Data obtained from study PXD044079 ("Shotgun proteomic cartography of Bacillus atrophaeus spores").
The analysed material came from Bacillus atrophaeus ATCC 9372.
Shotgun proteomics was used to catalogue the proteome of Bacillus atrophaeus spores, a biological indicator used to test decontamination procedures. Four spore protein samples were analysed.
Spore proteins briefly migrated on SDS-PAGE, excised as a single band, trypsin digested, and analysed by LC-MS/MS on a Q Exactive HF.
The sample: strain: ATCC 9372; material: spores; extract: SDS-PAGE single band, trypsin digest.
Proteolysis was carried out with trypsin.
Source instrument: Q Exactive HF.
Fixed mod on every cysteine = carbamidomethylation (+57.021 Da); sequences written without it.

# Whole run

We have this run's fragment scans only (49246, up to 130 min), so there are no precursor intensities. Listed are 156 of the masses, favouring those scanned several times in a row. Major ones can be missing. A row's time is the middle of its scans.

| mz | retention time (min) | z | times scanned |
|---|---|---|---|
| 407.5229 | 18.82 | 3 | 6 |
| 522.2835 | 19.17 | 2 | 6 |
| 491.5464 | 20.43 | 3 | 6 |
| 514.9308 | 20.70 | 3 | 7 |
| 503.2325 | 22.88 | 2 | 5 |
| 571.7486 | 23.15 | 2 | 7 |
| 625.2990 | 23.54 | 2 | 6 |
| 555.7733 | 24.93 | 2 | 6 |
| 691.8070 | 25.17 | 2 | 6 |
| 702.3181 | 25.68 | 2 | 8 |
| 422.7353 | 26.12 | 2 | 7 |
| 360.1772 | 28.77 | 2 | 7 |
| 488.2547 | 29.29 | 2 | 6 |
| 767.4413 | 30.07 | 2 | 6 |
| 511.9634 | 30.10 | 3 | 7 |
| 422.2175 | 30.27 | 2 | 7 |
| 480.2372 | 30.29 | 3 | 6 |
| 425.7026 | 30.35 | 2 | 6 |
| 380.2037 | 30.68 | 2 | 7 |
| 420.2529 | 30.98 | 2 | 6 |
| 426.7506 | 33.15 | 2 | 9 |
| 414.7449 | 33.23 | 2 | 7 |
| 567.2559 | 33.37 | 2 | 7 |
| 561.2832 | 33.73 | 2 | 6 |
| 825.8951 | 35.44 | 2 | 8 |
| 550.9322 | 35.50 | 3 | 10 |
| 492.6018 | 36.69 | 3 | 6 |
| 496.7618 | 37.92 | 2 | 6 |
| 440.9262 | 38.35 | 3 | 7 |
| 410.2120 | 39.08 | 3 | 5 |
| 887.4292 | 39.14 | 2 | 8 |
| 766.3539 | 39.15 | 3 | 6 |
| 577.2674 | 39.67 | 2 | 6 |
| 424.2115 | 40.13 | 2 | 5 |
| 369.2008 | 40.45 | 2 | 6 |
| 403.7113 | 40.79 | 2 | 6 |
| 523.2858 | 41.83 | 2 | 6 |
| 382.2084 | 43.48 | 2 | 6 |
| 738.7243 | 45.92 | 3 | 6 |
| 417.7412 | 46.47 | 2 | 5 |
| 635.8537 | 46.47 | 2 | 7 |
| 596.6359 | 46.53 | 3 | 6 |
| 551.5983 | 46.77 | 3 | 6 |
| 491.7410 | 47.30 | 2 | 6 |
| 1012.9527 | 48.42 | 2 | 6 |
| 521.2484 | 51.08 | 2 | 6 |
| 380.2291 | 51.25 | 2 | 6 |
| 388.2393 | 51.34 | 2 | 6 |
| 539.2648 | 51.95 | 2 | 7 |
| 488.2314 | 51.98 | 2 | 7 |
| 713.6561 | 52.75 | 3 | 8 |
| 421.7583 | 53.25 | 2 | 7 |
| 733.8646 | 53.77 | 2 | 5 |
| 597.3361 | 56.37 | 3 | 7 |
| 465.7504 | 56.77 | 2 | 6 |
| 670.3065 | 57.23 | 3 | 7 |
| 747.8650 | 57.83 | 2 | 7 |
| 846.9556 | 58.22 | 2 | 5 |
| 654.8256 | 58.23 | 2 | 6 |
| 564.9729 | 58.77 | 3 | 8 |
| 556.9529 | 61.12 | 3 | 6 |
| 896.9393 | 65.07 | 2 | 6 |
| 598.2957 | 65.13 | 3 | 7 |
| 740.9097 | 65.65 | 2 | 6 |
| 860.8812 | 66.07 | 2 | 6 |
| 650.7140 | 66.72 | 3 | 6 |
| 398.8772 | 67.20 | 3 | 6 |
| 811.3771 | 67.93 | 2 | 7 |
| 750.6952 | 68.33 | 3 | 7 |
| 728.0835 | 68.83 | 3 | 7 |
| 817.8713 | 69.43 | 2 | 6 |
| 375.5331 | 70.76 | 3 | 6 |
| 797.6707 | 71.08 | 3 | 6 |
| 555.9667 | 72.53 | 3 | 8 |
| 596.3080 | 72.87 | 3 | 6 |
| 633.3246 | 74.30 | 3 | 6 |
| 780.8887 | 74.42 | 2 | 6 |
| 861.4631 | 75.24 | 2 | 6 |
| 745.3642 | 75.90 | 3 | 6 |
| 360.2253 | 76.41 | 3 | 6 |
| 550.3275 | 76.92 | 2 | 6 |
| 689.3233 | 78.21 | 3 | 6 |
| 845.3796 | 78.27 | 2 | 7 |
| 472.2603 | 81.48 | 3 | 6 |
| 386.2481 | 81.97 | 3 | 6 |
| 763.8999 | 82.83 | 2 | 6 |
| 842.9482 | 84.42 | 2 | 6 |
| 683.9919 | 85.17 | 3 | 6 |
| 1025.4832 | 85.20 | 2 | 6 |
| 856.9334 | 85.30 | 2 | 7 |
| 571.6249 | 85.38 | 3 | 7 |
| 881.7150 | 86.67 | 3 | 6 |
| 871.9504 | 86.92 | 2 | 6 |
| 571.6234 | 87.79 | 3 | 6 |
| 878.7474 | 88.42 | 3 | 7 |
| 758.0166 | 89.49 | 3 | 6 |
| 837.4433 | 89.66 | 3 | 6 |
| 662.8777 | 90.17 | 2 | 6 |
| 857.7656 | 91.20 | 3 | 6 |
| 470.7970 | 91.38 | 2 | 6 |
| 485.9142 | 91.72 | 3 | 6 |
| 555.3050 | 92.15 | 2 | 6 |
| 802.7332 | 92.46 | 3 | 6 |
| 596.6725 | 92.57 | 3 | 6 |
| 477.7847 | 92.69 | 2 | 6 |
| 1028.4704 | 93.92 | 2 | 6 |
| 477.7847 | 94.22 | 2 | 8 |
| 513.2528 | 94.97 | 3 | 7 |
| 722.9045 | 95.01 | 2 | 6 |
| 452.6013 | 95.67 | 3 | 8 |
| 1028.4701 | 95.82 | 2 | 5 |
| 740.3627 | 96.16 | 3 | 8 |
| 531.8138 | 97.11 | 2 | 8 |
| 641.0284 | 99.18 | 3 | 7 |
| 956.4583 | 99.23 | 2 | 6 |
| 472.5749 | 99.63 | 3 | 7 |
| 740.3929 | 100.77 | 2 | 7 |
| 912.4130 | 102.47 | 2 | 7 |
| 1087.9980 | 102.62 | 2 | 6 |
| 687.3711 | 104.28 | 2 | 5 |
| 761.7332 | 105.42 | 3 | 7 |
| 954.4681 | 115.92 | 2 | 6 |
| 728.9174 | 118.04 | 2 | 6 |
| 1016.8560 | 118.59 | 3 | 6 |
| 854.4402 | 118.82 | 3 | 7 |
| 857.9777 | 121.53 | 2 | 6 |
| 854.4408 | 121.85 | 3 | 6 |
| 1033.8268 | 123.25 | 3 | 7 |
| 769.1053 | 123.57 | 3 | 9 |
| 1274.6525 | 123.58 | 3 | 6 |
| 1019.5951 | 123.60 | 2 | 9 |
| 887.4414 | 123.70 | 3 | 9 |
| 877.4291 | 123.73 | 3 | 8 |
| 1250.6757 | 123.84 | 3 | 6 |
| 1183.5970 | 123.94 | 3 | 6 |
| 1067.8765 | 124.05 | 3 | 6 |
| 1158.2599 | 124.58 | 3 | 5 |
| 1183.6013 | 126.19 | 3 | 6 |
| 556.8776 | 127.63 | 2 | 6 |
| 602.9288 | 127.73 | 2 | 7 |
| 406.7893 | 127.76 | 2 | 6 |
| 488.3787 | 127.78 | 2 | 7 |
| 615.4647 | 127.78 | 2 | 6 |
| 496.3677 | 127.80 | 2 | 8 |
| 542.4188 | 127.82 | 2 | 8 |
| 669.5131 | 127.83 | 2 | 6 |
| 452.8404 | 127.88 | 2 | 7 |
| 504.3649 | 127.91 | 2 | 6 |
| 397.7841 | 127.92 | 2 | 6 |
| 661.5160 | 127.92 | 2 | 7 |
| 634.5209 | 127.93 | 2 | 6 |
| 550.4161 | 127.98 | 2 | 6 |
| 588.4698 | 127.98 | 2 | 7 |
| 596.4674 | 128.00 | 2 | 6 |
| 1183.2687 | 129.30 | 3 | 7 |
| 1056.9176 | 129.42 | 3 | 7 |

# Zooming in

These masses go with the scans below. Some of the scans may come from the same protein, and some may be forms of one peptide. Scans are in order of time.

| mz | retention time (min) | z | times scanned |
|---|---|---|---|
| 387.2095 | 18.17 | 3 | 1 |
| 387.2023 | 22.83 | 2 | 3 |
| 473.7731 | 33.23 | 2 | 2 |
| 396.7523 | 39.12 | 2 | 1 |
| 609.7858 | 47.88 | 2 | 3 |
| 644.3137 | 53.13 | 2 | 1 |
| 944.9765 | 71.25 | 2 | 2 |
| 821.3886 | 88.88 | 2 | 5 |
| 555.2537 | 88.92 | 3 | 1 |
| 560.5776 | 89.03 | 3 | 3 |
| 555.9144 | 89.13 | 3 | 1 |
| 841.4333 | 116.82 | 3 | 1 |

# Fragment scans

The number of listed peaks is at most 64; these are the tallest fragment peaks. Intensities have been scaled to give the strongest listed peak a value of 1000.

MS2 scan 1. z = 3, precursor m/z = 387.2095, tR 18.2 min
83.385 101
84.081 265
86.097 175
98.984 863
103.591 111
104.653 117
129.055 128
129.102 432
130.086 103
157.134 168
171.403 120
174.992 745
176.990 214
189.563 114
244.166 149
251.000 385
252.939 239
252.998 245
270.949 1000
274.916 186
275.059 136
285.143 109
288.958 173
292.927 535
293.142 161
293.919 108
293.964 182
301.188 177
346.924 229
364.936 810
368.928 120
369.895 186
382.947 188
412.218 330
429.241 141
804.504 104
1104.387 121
Peak labels:
84.081: K-NH3 immonium
86.097: L/I immonium
129.102: y1-H2O
130.086: y1-NH3
244.166: y2
301.188: y3
412.218: y4-NH3
429.241: y4
Suggested sequence: EIKM(+15.99)NVQGPK
Confidence: 90%
Source protein: Processing protease (BATR1942_06235, A0ABM5LWW2)

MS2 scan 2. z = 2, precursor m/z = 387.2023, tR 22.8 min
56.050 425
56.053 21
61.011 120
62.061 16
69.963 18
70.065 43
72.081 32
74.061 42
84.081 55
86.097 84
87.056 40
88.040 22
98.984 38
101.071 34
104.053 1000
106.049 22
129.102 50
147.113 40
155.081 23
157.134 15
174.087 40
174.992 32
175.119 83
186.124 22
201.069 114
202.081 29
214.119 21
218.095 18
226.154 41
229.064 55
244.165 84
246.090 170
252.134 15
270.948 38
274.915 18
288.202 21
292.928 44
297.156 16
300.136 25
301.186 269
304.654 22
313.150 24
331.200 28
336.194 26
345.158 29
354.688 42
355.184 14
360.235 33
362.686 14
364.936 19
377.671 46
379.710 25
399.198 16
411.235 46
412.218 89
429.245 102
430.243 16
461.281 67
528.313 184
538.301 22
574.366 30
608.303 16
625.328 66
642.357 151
Compared with scan 1, the neutral mass is about 386.22 Da lighter. The peaks in common include that scan's y2, y3 and y4.
Peak labels:
70.065: P immonium
72.081: V immonium
84.081: K-NH3 immonium
87.056: N immonium
101.071: Q immonium
104.053: M immonium
129.102: y1-H2O
147.113: y1
155.081: internal GP
186.124: internal NV-CO
214.119: internal NV
218.095: a2
226.154: y2-H2O
229.064: b2-NH3
244.165: y2
246.090: b2
301.186: y3
345.158: b3
399.198: internal NVQG
411.235: y4-H2O
412.218: y4-NH3
429.245: y4
528.313: y5
625.328: y6-NH3
642.357: y6
Suggested sequence: MNVQGPK
Confidence: 99%
Source protein: Processing protease (BATR1942_06235, A0ABM5LWW2)

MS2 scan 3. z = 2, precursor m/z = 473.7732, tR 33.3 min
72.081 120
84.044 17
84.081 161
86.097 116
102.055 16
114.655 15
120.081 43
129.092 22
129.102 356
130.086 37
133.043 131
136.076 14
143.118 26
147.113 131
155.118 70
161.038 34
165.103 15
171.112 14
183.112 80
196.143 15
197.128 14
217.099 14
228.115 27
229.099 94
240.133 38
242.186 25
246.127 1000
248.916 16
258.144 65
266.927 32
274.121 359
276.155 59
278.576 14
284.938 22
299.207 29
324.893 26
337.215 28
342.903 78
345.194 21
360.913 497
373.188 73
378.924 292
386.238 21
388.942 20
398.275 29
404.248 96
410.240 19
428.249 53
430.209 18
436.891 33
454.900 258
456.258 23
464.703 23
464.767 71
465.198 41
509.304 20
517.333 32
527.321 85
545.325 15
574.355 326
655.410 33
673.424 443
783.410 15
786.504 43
Peak labels:
72.081: V immonium
84.044: E-H2O immonium
84.081: K-NH3 immonium
86.097: L/I immonium
102.055: E immonium
129.102: y1-H2O
130.086: y1-NH3
133.043: a1
143.118: internal GL-CO
147.113: y1
171.112: internal GL
242.186: internal LK
246.127: a2
258.144: y2-H2O
274.121: b2
276.155: y2
299.207: internal GLK
337.215: y6++
345.194: a3
373.188: b3
386.238: y3-H2O
398.275: internal VGLK
404.248: y3
428.249: internal GLKE
430.209: b4
464.767: precursor-H2O++
517.333: y4
574.355: y5
655.410: y6-H2O
673.424: y6
783.410: b7-NH3
786.504: y7
Suggested sequence: CLVGLKEK
Confidence: 99%
Source protein: Processing protease (BATR1942_06235, A0ABM5LWW2)

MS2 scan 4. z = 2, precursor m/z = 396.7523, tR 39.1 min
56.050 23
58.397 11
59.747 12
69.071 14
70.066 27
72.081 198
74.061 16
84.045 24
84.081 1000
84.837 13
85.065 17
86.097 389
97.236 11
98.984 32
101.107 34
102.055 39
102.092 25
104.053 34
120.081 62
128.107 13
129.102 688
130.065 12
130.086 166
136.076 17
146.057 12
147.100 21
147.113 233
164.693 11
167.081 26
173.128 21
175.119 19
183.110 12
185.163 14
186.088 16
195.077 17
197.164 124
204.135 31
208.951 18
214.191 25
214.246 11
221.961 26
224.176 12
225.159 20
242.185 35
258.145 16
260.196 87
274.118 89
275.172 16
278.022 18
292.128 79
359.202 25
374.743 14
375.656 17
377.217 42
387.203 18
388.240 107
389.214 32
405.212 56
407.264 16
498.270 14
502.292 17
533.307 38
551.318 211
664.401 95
Peak labels:
84.081: K-NH3 immonium
86.097: L/I immonium
101.107: a1
120.081: F immonium
129.102: y1-H2O
130.086: y1-NH3
147.113: y1
214.191: a2
224.176: b2-H2O
225.159: b2-NH3
242.185: b2
258.145: internal IGS
260.196: y2
274.118: internal GSF-H2O
292.128: internal GSF
388.240: precursor-NH3++
405.212: internal IGSF
407.264: y3
533.307: b5
551.318: y5
664.401: y6
Suggested sequence: KIGSFLK
Confidence: 98%
Source protein: Processing protease (BATR1942_06235, A0ABM5LWW2)

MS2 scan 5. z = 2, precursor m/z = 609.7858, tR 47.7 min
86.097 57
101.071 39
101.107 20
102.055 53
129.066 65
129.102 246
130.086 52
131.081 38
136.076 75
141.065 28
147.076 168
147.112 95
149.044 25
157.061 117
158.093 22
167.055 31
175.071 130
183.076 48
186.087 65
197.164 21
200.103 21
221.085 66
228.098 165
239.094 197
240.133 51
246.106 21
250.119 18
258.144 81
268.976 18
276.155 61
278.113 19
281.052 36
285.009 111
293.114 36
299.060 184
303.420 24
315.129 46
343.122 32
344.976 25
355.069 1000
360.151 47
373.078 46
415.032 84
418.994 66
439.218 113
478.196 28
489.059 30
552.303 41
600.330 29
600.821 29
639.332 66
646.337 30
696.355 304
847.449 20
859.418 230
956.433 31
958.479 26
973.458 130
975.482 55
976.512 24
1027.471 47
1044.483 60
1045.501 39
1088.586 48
Peak labels:
86.097: L/I immonium
101.107: K immonium
102.055: E immonium
129.102: y1-H2O
130.086: y1-NH3
136.076: Y immonium
147.076: a2
147.112: y1
157.061: b2-H2O
158.093: internal AN-CO
175.071: b2
186.087: internal AN
228.098: b3-H2O
246.106: b3
250.119: internal NY-CO
258.144: y2-H2O
276.155: y2
278.113: internal NY
293.114: internal YE
343.122: b4-NH3
360.151: b4
439.218: y3
552.303: y4
639.332: y5
696.355: y6
859.418: y7
956.433: y8-NH3
973.458: y8
1027.471: y9-NH3
Suggested sequence: SSANYGSLYEK
Confidence: 99%
Source protein: Processing protease (BATR1942_06235, A0ABM5LWW2)

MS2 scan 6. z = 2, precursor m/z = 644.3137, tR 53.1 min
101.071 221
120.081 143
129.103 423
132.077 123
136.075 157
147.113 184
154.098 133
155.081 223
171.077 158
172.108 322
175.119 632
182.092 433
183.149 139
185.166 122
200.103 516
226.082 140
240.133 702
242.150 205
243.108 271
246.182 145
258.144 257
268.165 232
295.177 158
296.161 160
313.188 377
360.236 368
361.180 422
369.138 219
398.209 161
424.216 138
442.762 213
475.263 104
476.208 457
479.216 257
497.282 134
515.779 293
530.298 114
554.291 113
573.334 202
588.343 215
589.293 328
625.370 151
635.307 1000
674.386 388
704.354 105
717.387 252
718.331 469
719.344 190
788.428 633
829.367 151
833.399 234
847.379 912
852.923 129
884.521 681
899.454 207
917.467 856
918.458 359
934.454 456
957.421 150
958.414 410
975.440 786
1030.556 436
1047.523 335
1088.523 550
Peak labels:
101.071: a1
172.108: a2
175.119: y1
182.092: b2-H2O
200.103: b2
242.150: internal IQ
295.177: b3-H2O
296.161: b3-NH3
313.188: b3
361.180: y3
424.216: b4-NH3
476.208: y4
479.216: y8-H2O++
589.293: y5
635.307: precursor-H2O++
718.331: y6
829.367: y7-H2O
847.379: y7
957.421: y8-H2O
958.414: y8-NH3
975.440: y8
1088.523: y9
Suggested sequence: QAIQEEIDADR
Confidence: 99%
Source protein: Processing protease (BATR1942_06235, A0ABM5LWW2)
Probably co-isolated: GTVIEAELDKGR [z=2] - b3 258.144, y3 360.236, y4 475.263, y5 588.343, y6 717.387, y7 788.428, y8 917.467, y9 1030.556

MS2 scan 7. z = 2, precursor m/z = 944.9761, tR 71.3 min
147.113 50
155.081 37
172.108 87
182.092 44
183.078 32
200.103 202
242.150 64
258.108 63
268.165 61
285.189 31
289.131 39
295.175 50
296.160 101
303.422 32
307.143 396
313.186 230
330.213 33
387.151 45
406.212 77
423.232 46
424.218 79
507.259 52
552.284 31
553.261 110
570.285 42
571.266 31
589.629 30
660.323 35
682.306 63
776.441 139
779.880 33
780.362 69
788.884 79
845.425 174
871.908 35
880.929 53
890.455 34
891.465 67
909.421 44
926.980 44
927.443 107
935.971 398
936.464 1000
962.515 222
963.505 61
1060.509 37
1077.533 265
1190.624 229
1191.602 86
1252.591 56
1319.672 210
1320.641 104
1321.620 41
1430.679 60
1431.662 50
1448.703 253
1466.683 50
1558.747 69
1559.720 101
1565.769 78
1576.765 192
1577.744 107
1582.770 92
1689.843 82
Relative to scan 6, this peptide measures about 601.32 Da heavier. Shared peaks include scan 6's b2 and b3. Moved by the same mass: that scan's y1 to 776.441 (y6 here), y3 to 962.515 (y8 here), y4 to 1077.533 (y9 here), y5 to 1190.624 (y10 here), y6 to 1319.672 (y11 here).
Peak labels:
147.113: y1
172.108: a2
182.092: b2-H2O
183.078: b2-NH3
200.103: b2
242.150: internal IQ
258.108: internal QE
285.189: a3
289.131: y2-H2O
295.175: b3-H2O
296.160: b3-NH3
307.143: y2
313.186: b3
387.151: internal QEE
406.212: y3
423.232: b4-H2O
424.218: b4-NH3
507.259: y4
552.284: b5-H2O
553.261: b5-NH3
570.285: b5
660.323: y11++
682.306: b6-NH3
776.441: y6
779.880: y13-H2O++
780.362: y13-NH3++
788.884: y13++
845.425: y14++
871.908: b15++
891.465: y7
909.421: b8-H2O
927.443: b8
935.971: precursor-H2O++
936.464: precursor-NH3++
962.515: y8
1060.509: y9-NH3
1077.533: y9
1190.624: y10
1252.591: b11-NH3
1319.672: y11
1430.679: y12-H2O
1431.662: y12-NH3
1448.703: y12
1558.747: y13-H2O
1559.720: y13-NH3
1565.769: b14-NH3
1576.765: y13
1689.843: y14
Suggested sequence: QAIQEEIDADRITVCK
Confidence: 99%
Source protein: Processing protease (BATR1942_06235, A0ABM5LWW2)

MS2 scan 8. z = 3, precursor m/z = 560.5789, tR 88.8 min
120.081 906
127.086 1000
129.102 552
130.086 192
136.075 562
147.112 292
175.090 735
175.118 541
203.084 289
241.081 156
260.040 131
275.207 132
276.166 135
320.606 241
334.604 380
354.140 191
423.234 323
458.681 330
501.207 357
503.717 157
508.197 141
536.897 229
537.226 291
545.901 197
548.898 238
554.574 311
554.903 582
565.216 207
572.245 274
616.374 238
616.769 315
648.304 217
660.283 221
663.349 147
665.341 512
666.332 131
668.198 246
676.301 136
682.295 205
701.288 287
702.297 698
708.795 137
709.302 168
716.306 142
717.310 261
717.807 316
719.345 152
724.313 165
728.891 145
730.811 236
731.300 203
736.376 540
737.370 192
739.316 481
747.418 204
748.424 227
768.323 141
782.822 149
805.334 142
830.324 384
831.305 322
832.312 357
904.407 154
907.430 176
Peak labels:
120.081: F immonium
136.075: Y immonium
175.090: a2
175.118: y1
203.084: b2
276.166: y2
423.234: y3
501.207: b5
536.897: y13+++
537.226: y13+++ isotope
554.574: precursor-H2O+++
554.903: precursor-NH3+++
648.304: y5-NH3
665.341: y5
668.198: b6
682.295: y11++
719.345: y6-NH3
730.811: y12-NH3++
736.376: y6
739.316: y12++
Suggested sequence: AMNSPEYIANQFTR plus a potassium ion in place of a proton (+37.956 Da), site not determined
Confidence: 90%
Source protein: Processing protease (BATR1942_06235, A0ABM5LWW2)

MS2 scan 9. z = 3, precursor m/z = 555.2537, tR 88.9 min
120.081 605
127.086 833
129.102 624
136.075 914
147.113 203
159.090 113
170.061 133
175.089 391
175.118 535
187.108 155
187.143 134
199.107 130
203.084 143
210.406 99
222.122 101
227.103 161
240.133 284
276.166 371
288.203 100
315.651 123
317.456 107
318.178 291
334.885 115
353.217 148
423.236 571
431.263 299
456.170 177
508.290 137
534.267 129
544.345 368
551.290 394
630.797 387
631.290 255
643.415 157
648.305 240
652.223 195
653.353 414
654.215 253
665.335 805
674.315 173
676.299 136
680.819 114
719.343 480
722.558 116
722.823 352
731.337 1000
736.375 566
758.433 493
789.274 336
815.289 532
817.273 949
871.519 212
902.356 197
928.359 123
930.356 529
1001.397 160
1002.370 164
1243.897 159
Relative to scan 8, the neutral mass is about 15.98 Da lighter. Shared peaks include that scan's b2, y1, y2, y3, y5 and y6. Moved by the same mass, divided by the ion's charge: that scan's y11++ to 674.315, y12++ to 731.337.
Peak labels:
120.081: F immonium
136.075: Y immonium
175.089: a2
175.118: y1
203.084: b2
276.166: y2
423.236: y3
534.267: y4-NH3
551.290: y4
630.797: y10++
648.305: y5-NH3
665.335: y5
674.315: y11++
719.343: y6-NH3
722.823: y12-NH3++
731.337: y12++
736.375: y6
815.289: b7
Suggested sequence: AMNSPEYIANQFTR with a sodium ion in place of a proton (+21.982 Da) (unlocalised)
Confidence: 90%
Source protein: Processing protease (BATR1942_06235, A0ABM5LWW2)

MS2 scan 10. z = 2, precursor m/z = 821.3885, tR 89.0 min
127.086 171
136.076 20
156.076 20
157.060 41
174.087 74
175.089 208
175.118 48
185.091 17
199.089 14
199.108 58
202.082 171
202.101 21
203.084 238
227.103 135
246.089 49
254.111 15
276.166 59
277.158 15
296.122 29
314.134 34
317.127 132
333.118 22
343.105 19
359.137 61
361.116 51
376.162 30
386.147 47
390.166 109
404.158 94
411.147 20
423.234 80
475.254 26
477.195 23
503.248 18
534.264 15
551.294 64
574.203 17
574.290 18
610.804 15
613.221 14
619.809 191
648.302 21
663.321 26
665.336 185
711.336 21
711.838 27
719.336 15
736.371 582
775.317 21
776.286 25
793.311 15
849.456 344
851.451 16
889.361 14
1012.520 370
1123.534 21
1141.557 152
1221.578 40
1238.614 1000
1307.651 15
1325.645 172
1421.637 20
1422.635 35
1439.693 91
Compared with scan 9, the neutral mass is about 21.98 Da lighter. Shared peaks include scan 9's b2, y1, y2, y3, y4, y5 and y6. Shifted by that mass, divided by the ion's charge: that scan's b7 to 793.311, y10++ to 619.809, y11++ to 663.321.
Peak labels:
136.076: Y immonium
174.087: internal NS-CO
175.089: a2
175.118: y1
185.091: internal SP
199.108: internal PE-CO
202.082: internal NS
203.084: b2
227.103: internal PE
246.089: internal MN
276.166: y2
296.122: internal SPE-H2O
314.134: internal SPE
317.127: b3
376.162: a4
386.147: b4-H2O
390.166: internal PEY
404.158: b4
423.234: y3
477.195: internal SPEY
503.248: internal PEYI
534.264: y4-NH3
551.294: y4
574.290: internal PEYIA
610.804: y10-H2O++
613.221: b6-NH3
619.809: y10++
648.302: y5-NH3
663.321: y11++
665.336: y5
711.336: y12-H2O++
711.838: y12-NH3++
719.336: y6-NH3
736.371: y6
776.286: b7-NH3
793.311: b7
849.456: y7
1012.520: y8
1141.557: y9
1221.578: y10-NH3
1238.614: y10
1307.651: y11-H2O
1325.645: y11
1439.693: y12
Suggested sequence: AMNSPEYIANQFTR
Confidence: 99%
Source protein: Processing protease (BATR1942_06235, A0ABM5LWW2)

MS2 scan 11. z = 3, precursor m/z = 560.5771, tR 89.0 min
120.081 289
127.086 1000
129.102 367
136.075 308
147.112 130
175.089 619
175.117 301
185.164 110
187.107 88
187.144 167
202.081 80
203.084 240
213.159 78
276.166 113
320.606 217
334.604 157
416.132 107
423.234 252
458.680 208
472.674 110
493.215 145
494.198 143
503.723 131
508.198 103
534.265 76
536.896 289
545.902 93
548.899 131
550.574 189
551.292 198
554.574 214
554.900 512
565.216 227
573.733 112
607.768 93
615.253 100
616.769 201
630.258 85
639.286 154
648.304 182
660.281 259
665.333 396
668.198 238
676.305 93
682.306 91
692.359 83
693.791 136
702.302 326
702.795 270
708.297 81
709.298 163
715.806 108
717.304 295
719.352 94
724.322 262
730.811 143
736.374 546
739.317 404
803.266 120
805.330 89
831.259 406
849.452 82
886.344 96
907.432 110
Compared with scan 10, this peptide measures about 37.95 Da heavier. The peaks in common include that scan's b2, y1, y2, y3, y4, y5, y6 and y7. Shifted by that mass, divided by the ion's charge: scan 10's b7 to 831.259, y11++ to 682.306.
Peak labels:
120.081: F immonium
136.075: Y immonium
175.089: a2
175.117: y1
202.081: internal NS
203.084: b2
276.166: y2
423.234: y3
493.215: y12+++
534.265: y4-NH3
536.896: y13+++
551.292: y4
554.574: precursor-H2O+++
554.900: precursor-NH3+++
648.304: y5-NH3
665.333: y5
668.198: b6
682.306: y11++
719.352: y6-NH3
730.811: y12-NH3++
736.374: y6
739.317: y12++
803.266: a7
831.259: b7
849.452: y7
Suggested sequence: AMNSPEYIANQFTR plus a calcium ion in place of two protons (+37.947 Da), site not determined
Confidence: 90%
Source protein: Processing protease (BATR1942_06235, A0ABM5LWW2)

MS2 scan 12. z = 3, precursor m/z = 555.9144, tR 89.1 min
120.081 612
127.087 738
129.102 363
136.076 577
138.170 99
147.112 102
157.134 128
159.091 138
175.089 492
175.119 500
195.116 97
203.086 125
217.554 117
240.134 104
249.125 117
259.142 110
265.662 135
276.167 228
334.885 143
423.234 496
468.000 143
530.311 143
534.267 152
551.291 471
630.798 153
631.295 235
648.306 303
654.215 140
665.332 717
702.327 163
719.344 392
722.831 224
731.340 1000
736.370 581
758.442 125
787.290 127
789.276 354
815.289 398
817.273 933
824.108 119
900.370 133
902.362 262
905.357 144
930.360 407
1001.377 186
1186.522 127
Relative to scan 10, this peptide measures about 23.96 Da heavier. Recurring here: scan 10's b2, y1, y2, y3, y4, y5 and y6. Moved by the same mass: that scan's b7 to 817.273.
Peak labels:
120.081: F immonium
136.076: Y immonium
175.089: a2
175.119: y1
203.086: b2
249.125: internal FT
259.142: y2-NH3
276.167: y2
423.234: y3
534.267: y4-NH3
551.291: y4
648.306: y5-NH3
654.215: b6
665.332: y5
719.344: y6-NH3
736.370: y6
789.276: a7
817.273: b7
902.362: a8
930.360: b8
Suggested sequence: AMNSPEYIANQFTR plus an aluminium ion in place of three protons (+23.958 Da), site not determined
Confidence: 90%
Source protein: Processing protease (BATR1942_06235, A0ABM5LWW2)

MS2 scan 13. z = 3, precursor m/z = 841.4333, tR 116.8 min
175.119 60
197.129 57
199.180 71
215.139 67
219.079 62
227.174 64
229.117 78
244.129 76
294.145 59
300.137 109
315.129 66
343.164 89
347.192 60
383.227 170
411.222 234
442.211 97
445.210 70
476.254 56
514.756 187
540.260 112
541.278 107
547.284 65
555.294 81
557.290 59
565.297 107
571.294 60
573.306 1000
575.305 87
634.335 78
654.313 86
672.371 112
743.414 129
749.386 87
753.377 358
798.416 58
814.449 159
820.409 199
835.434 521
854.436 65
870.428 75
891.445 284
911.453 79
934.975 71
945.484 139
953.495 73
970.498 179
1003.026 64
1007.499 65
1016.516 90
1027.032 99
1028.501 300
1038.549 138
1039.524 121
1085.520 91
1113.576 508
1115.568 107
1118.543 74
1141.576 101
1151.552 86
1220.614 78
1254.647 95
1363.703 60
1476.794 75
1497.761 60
Peak labels:
244.129: internal SGV
347.192: y3
514.756: y10++
565.297: b5-H2O
571.294: y11++
634.335: y6
749.386: y15++
798.416: y23+++
820.409: y8
835.434: precursor-H2O+++
891.445: y9
934.975: y18++
970.498: y19++
1007.499: b9-H2O
1027.032: y20++
1028.501: y10
1115.568: b22-NH3++
1141.576: y11
1151.552: b11-H2O
1254.647: y12
1363.703: b13-H2O
1476.794: b14-H2O
1497.761: y15
Suggested sequence: EPDKLAEEISGVLLHAADSVTAEK
Confidence: 90%
Source protein: Processing protease (BATR1942_06235, A0ABM5LWW2)

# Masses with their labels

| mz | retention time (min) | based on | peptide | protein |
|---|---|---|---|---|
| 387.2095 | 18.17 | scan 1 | EIKM(+15.99)NVQGPK | Processing protease (A0ABM5LWW2) |
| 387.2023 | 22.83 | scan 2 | MNVQGPK | Processing protease (A0ABM5LWW2) |
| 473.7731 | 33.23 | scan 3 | CLVGLKEK | Processing protease (A0ABM5LWW2) |
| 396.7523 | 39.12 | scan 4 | KIGSFLK | Processing protease (A0ABM5LWW2) |
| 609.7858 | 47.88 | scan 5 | SSANYGSLYEK | Processing protease (A0ABM5LWW2) |
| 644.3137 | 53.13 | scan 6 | QAIQEEIDADR | Processing protease (A0ABM5LWW2) |
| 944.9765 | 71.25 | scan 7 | QAIQEEIDADRITVCK | Processing protease (A0ABM5LWW2) |
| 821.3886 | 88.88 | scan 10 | AMNSPEYIANQFTR | Processing protease (A0ABM5LWW2) |
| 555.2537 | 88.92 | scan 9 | AMNSPEYIANQFTR + a sodium ion in place of a proton (+21.982 Da) (site open) | Processing protease (A0ABM5LWW2) |
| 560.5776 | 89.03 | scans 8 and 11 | AMNSPEYIANQFTR with a potassium ion in place of a proton (+37.956 Da); the site is not settled | Processing protease (A0ABM5LWW2) |
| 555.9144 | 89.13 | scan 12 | AMNSPEYIANQFTR, carrying an aluminium ion in place of three protons (+23.958 Da) at an undetermined site | Processing protease (A0ABM5LWW2) |
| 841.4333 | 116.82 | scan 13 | EPDKLAEEISGVLLHAADSVTAEK | Processing protease (A0ABM5LWW2) |

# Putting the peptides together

- Scans 1, 2, 3, 4, 5, 6, 7, 8, 9, 10, 11, 12 and 13: 9 peptides of Processing protease (BATR1942_06235, A0ABM5LWW2). These scans cover residues 250-267, 294-304, 332-355, 363-383 and 408-423 of its 428 residues.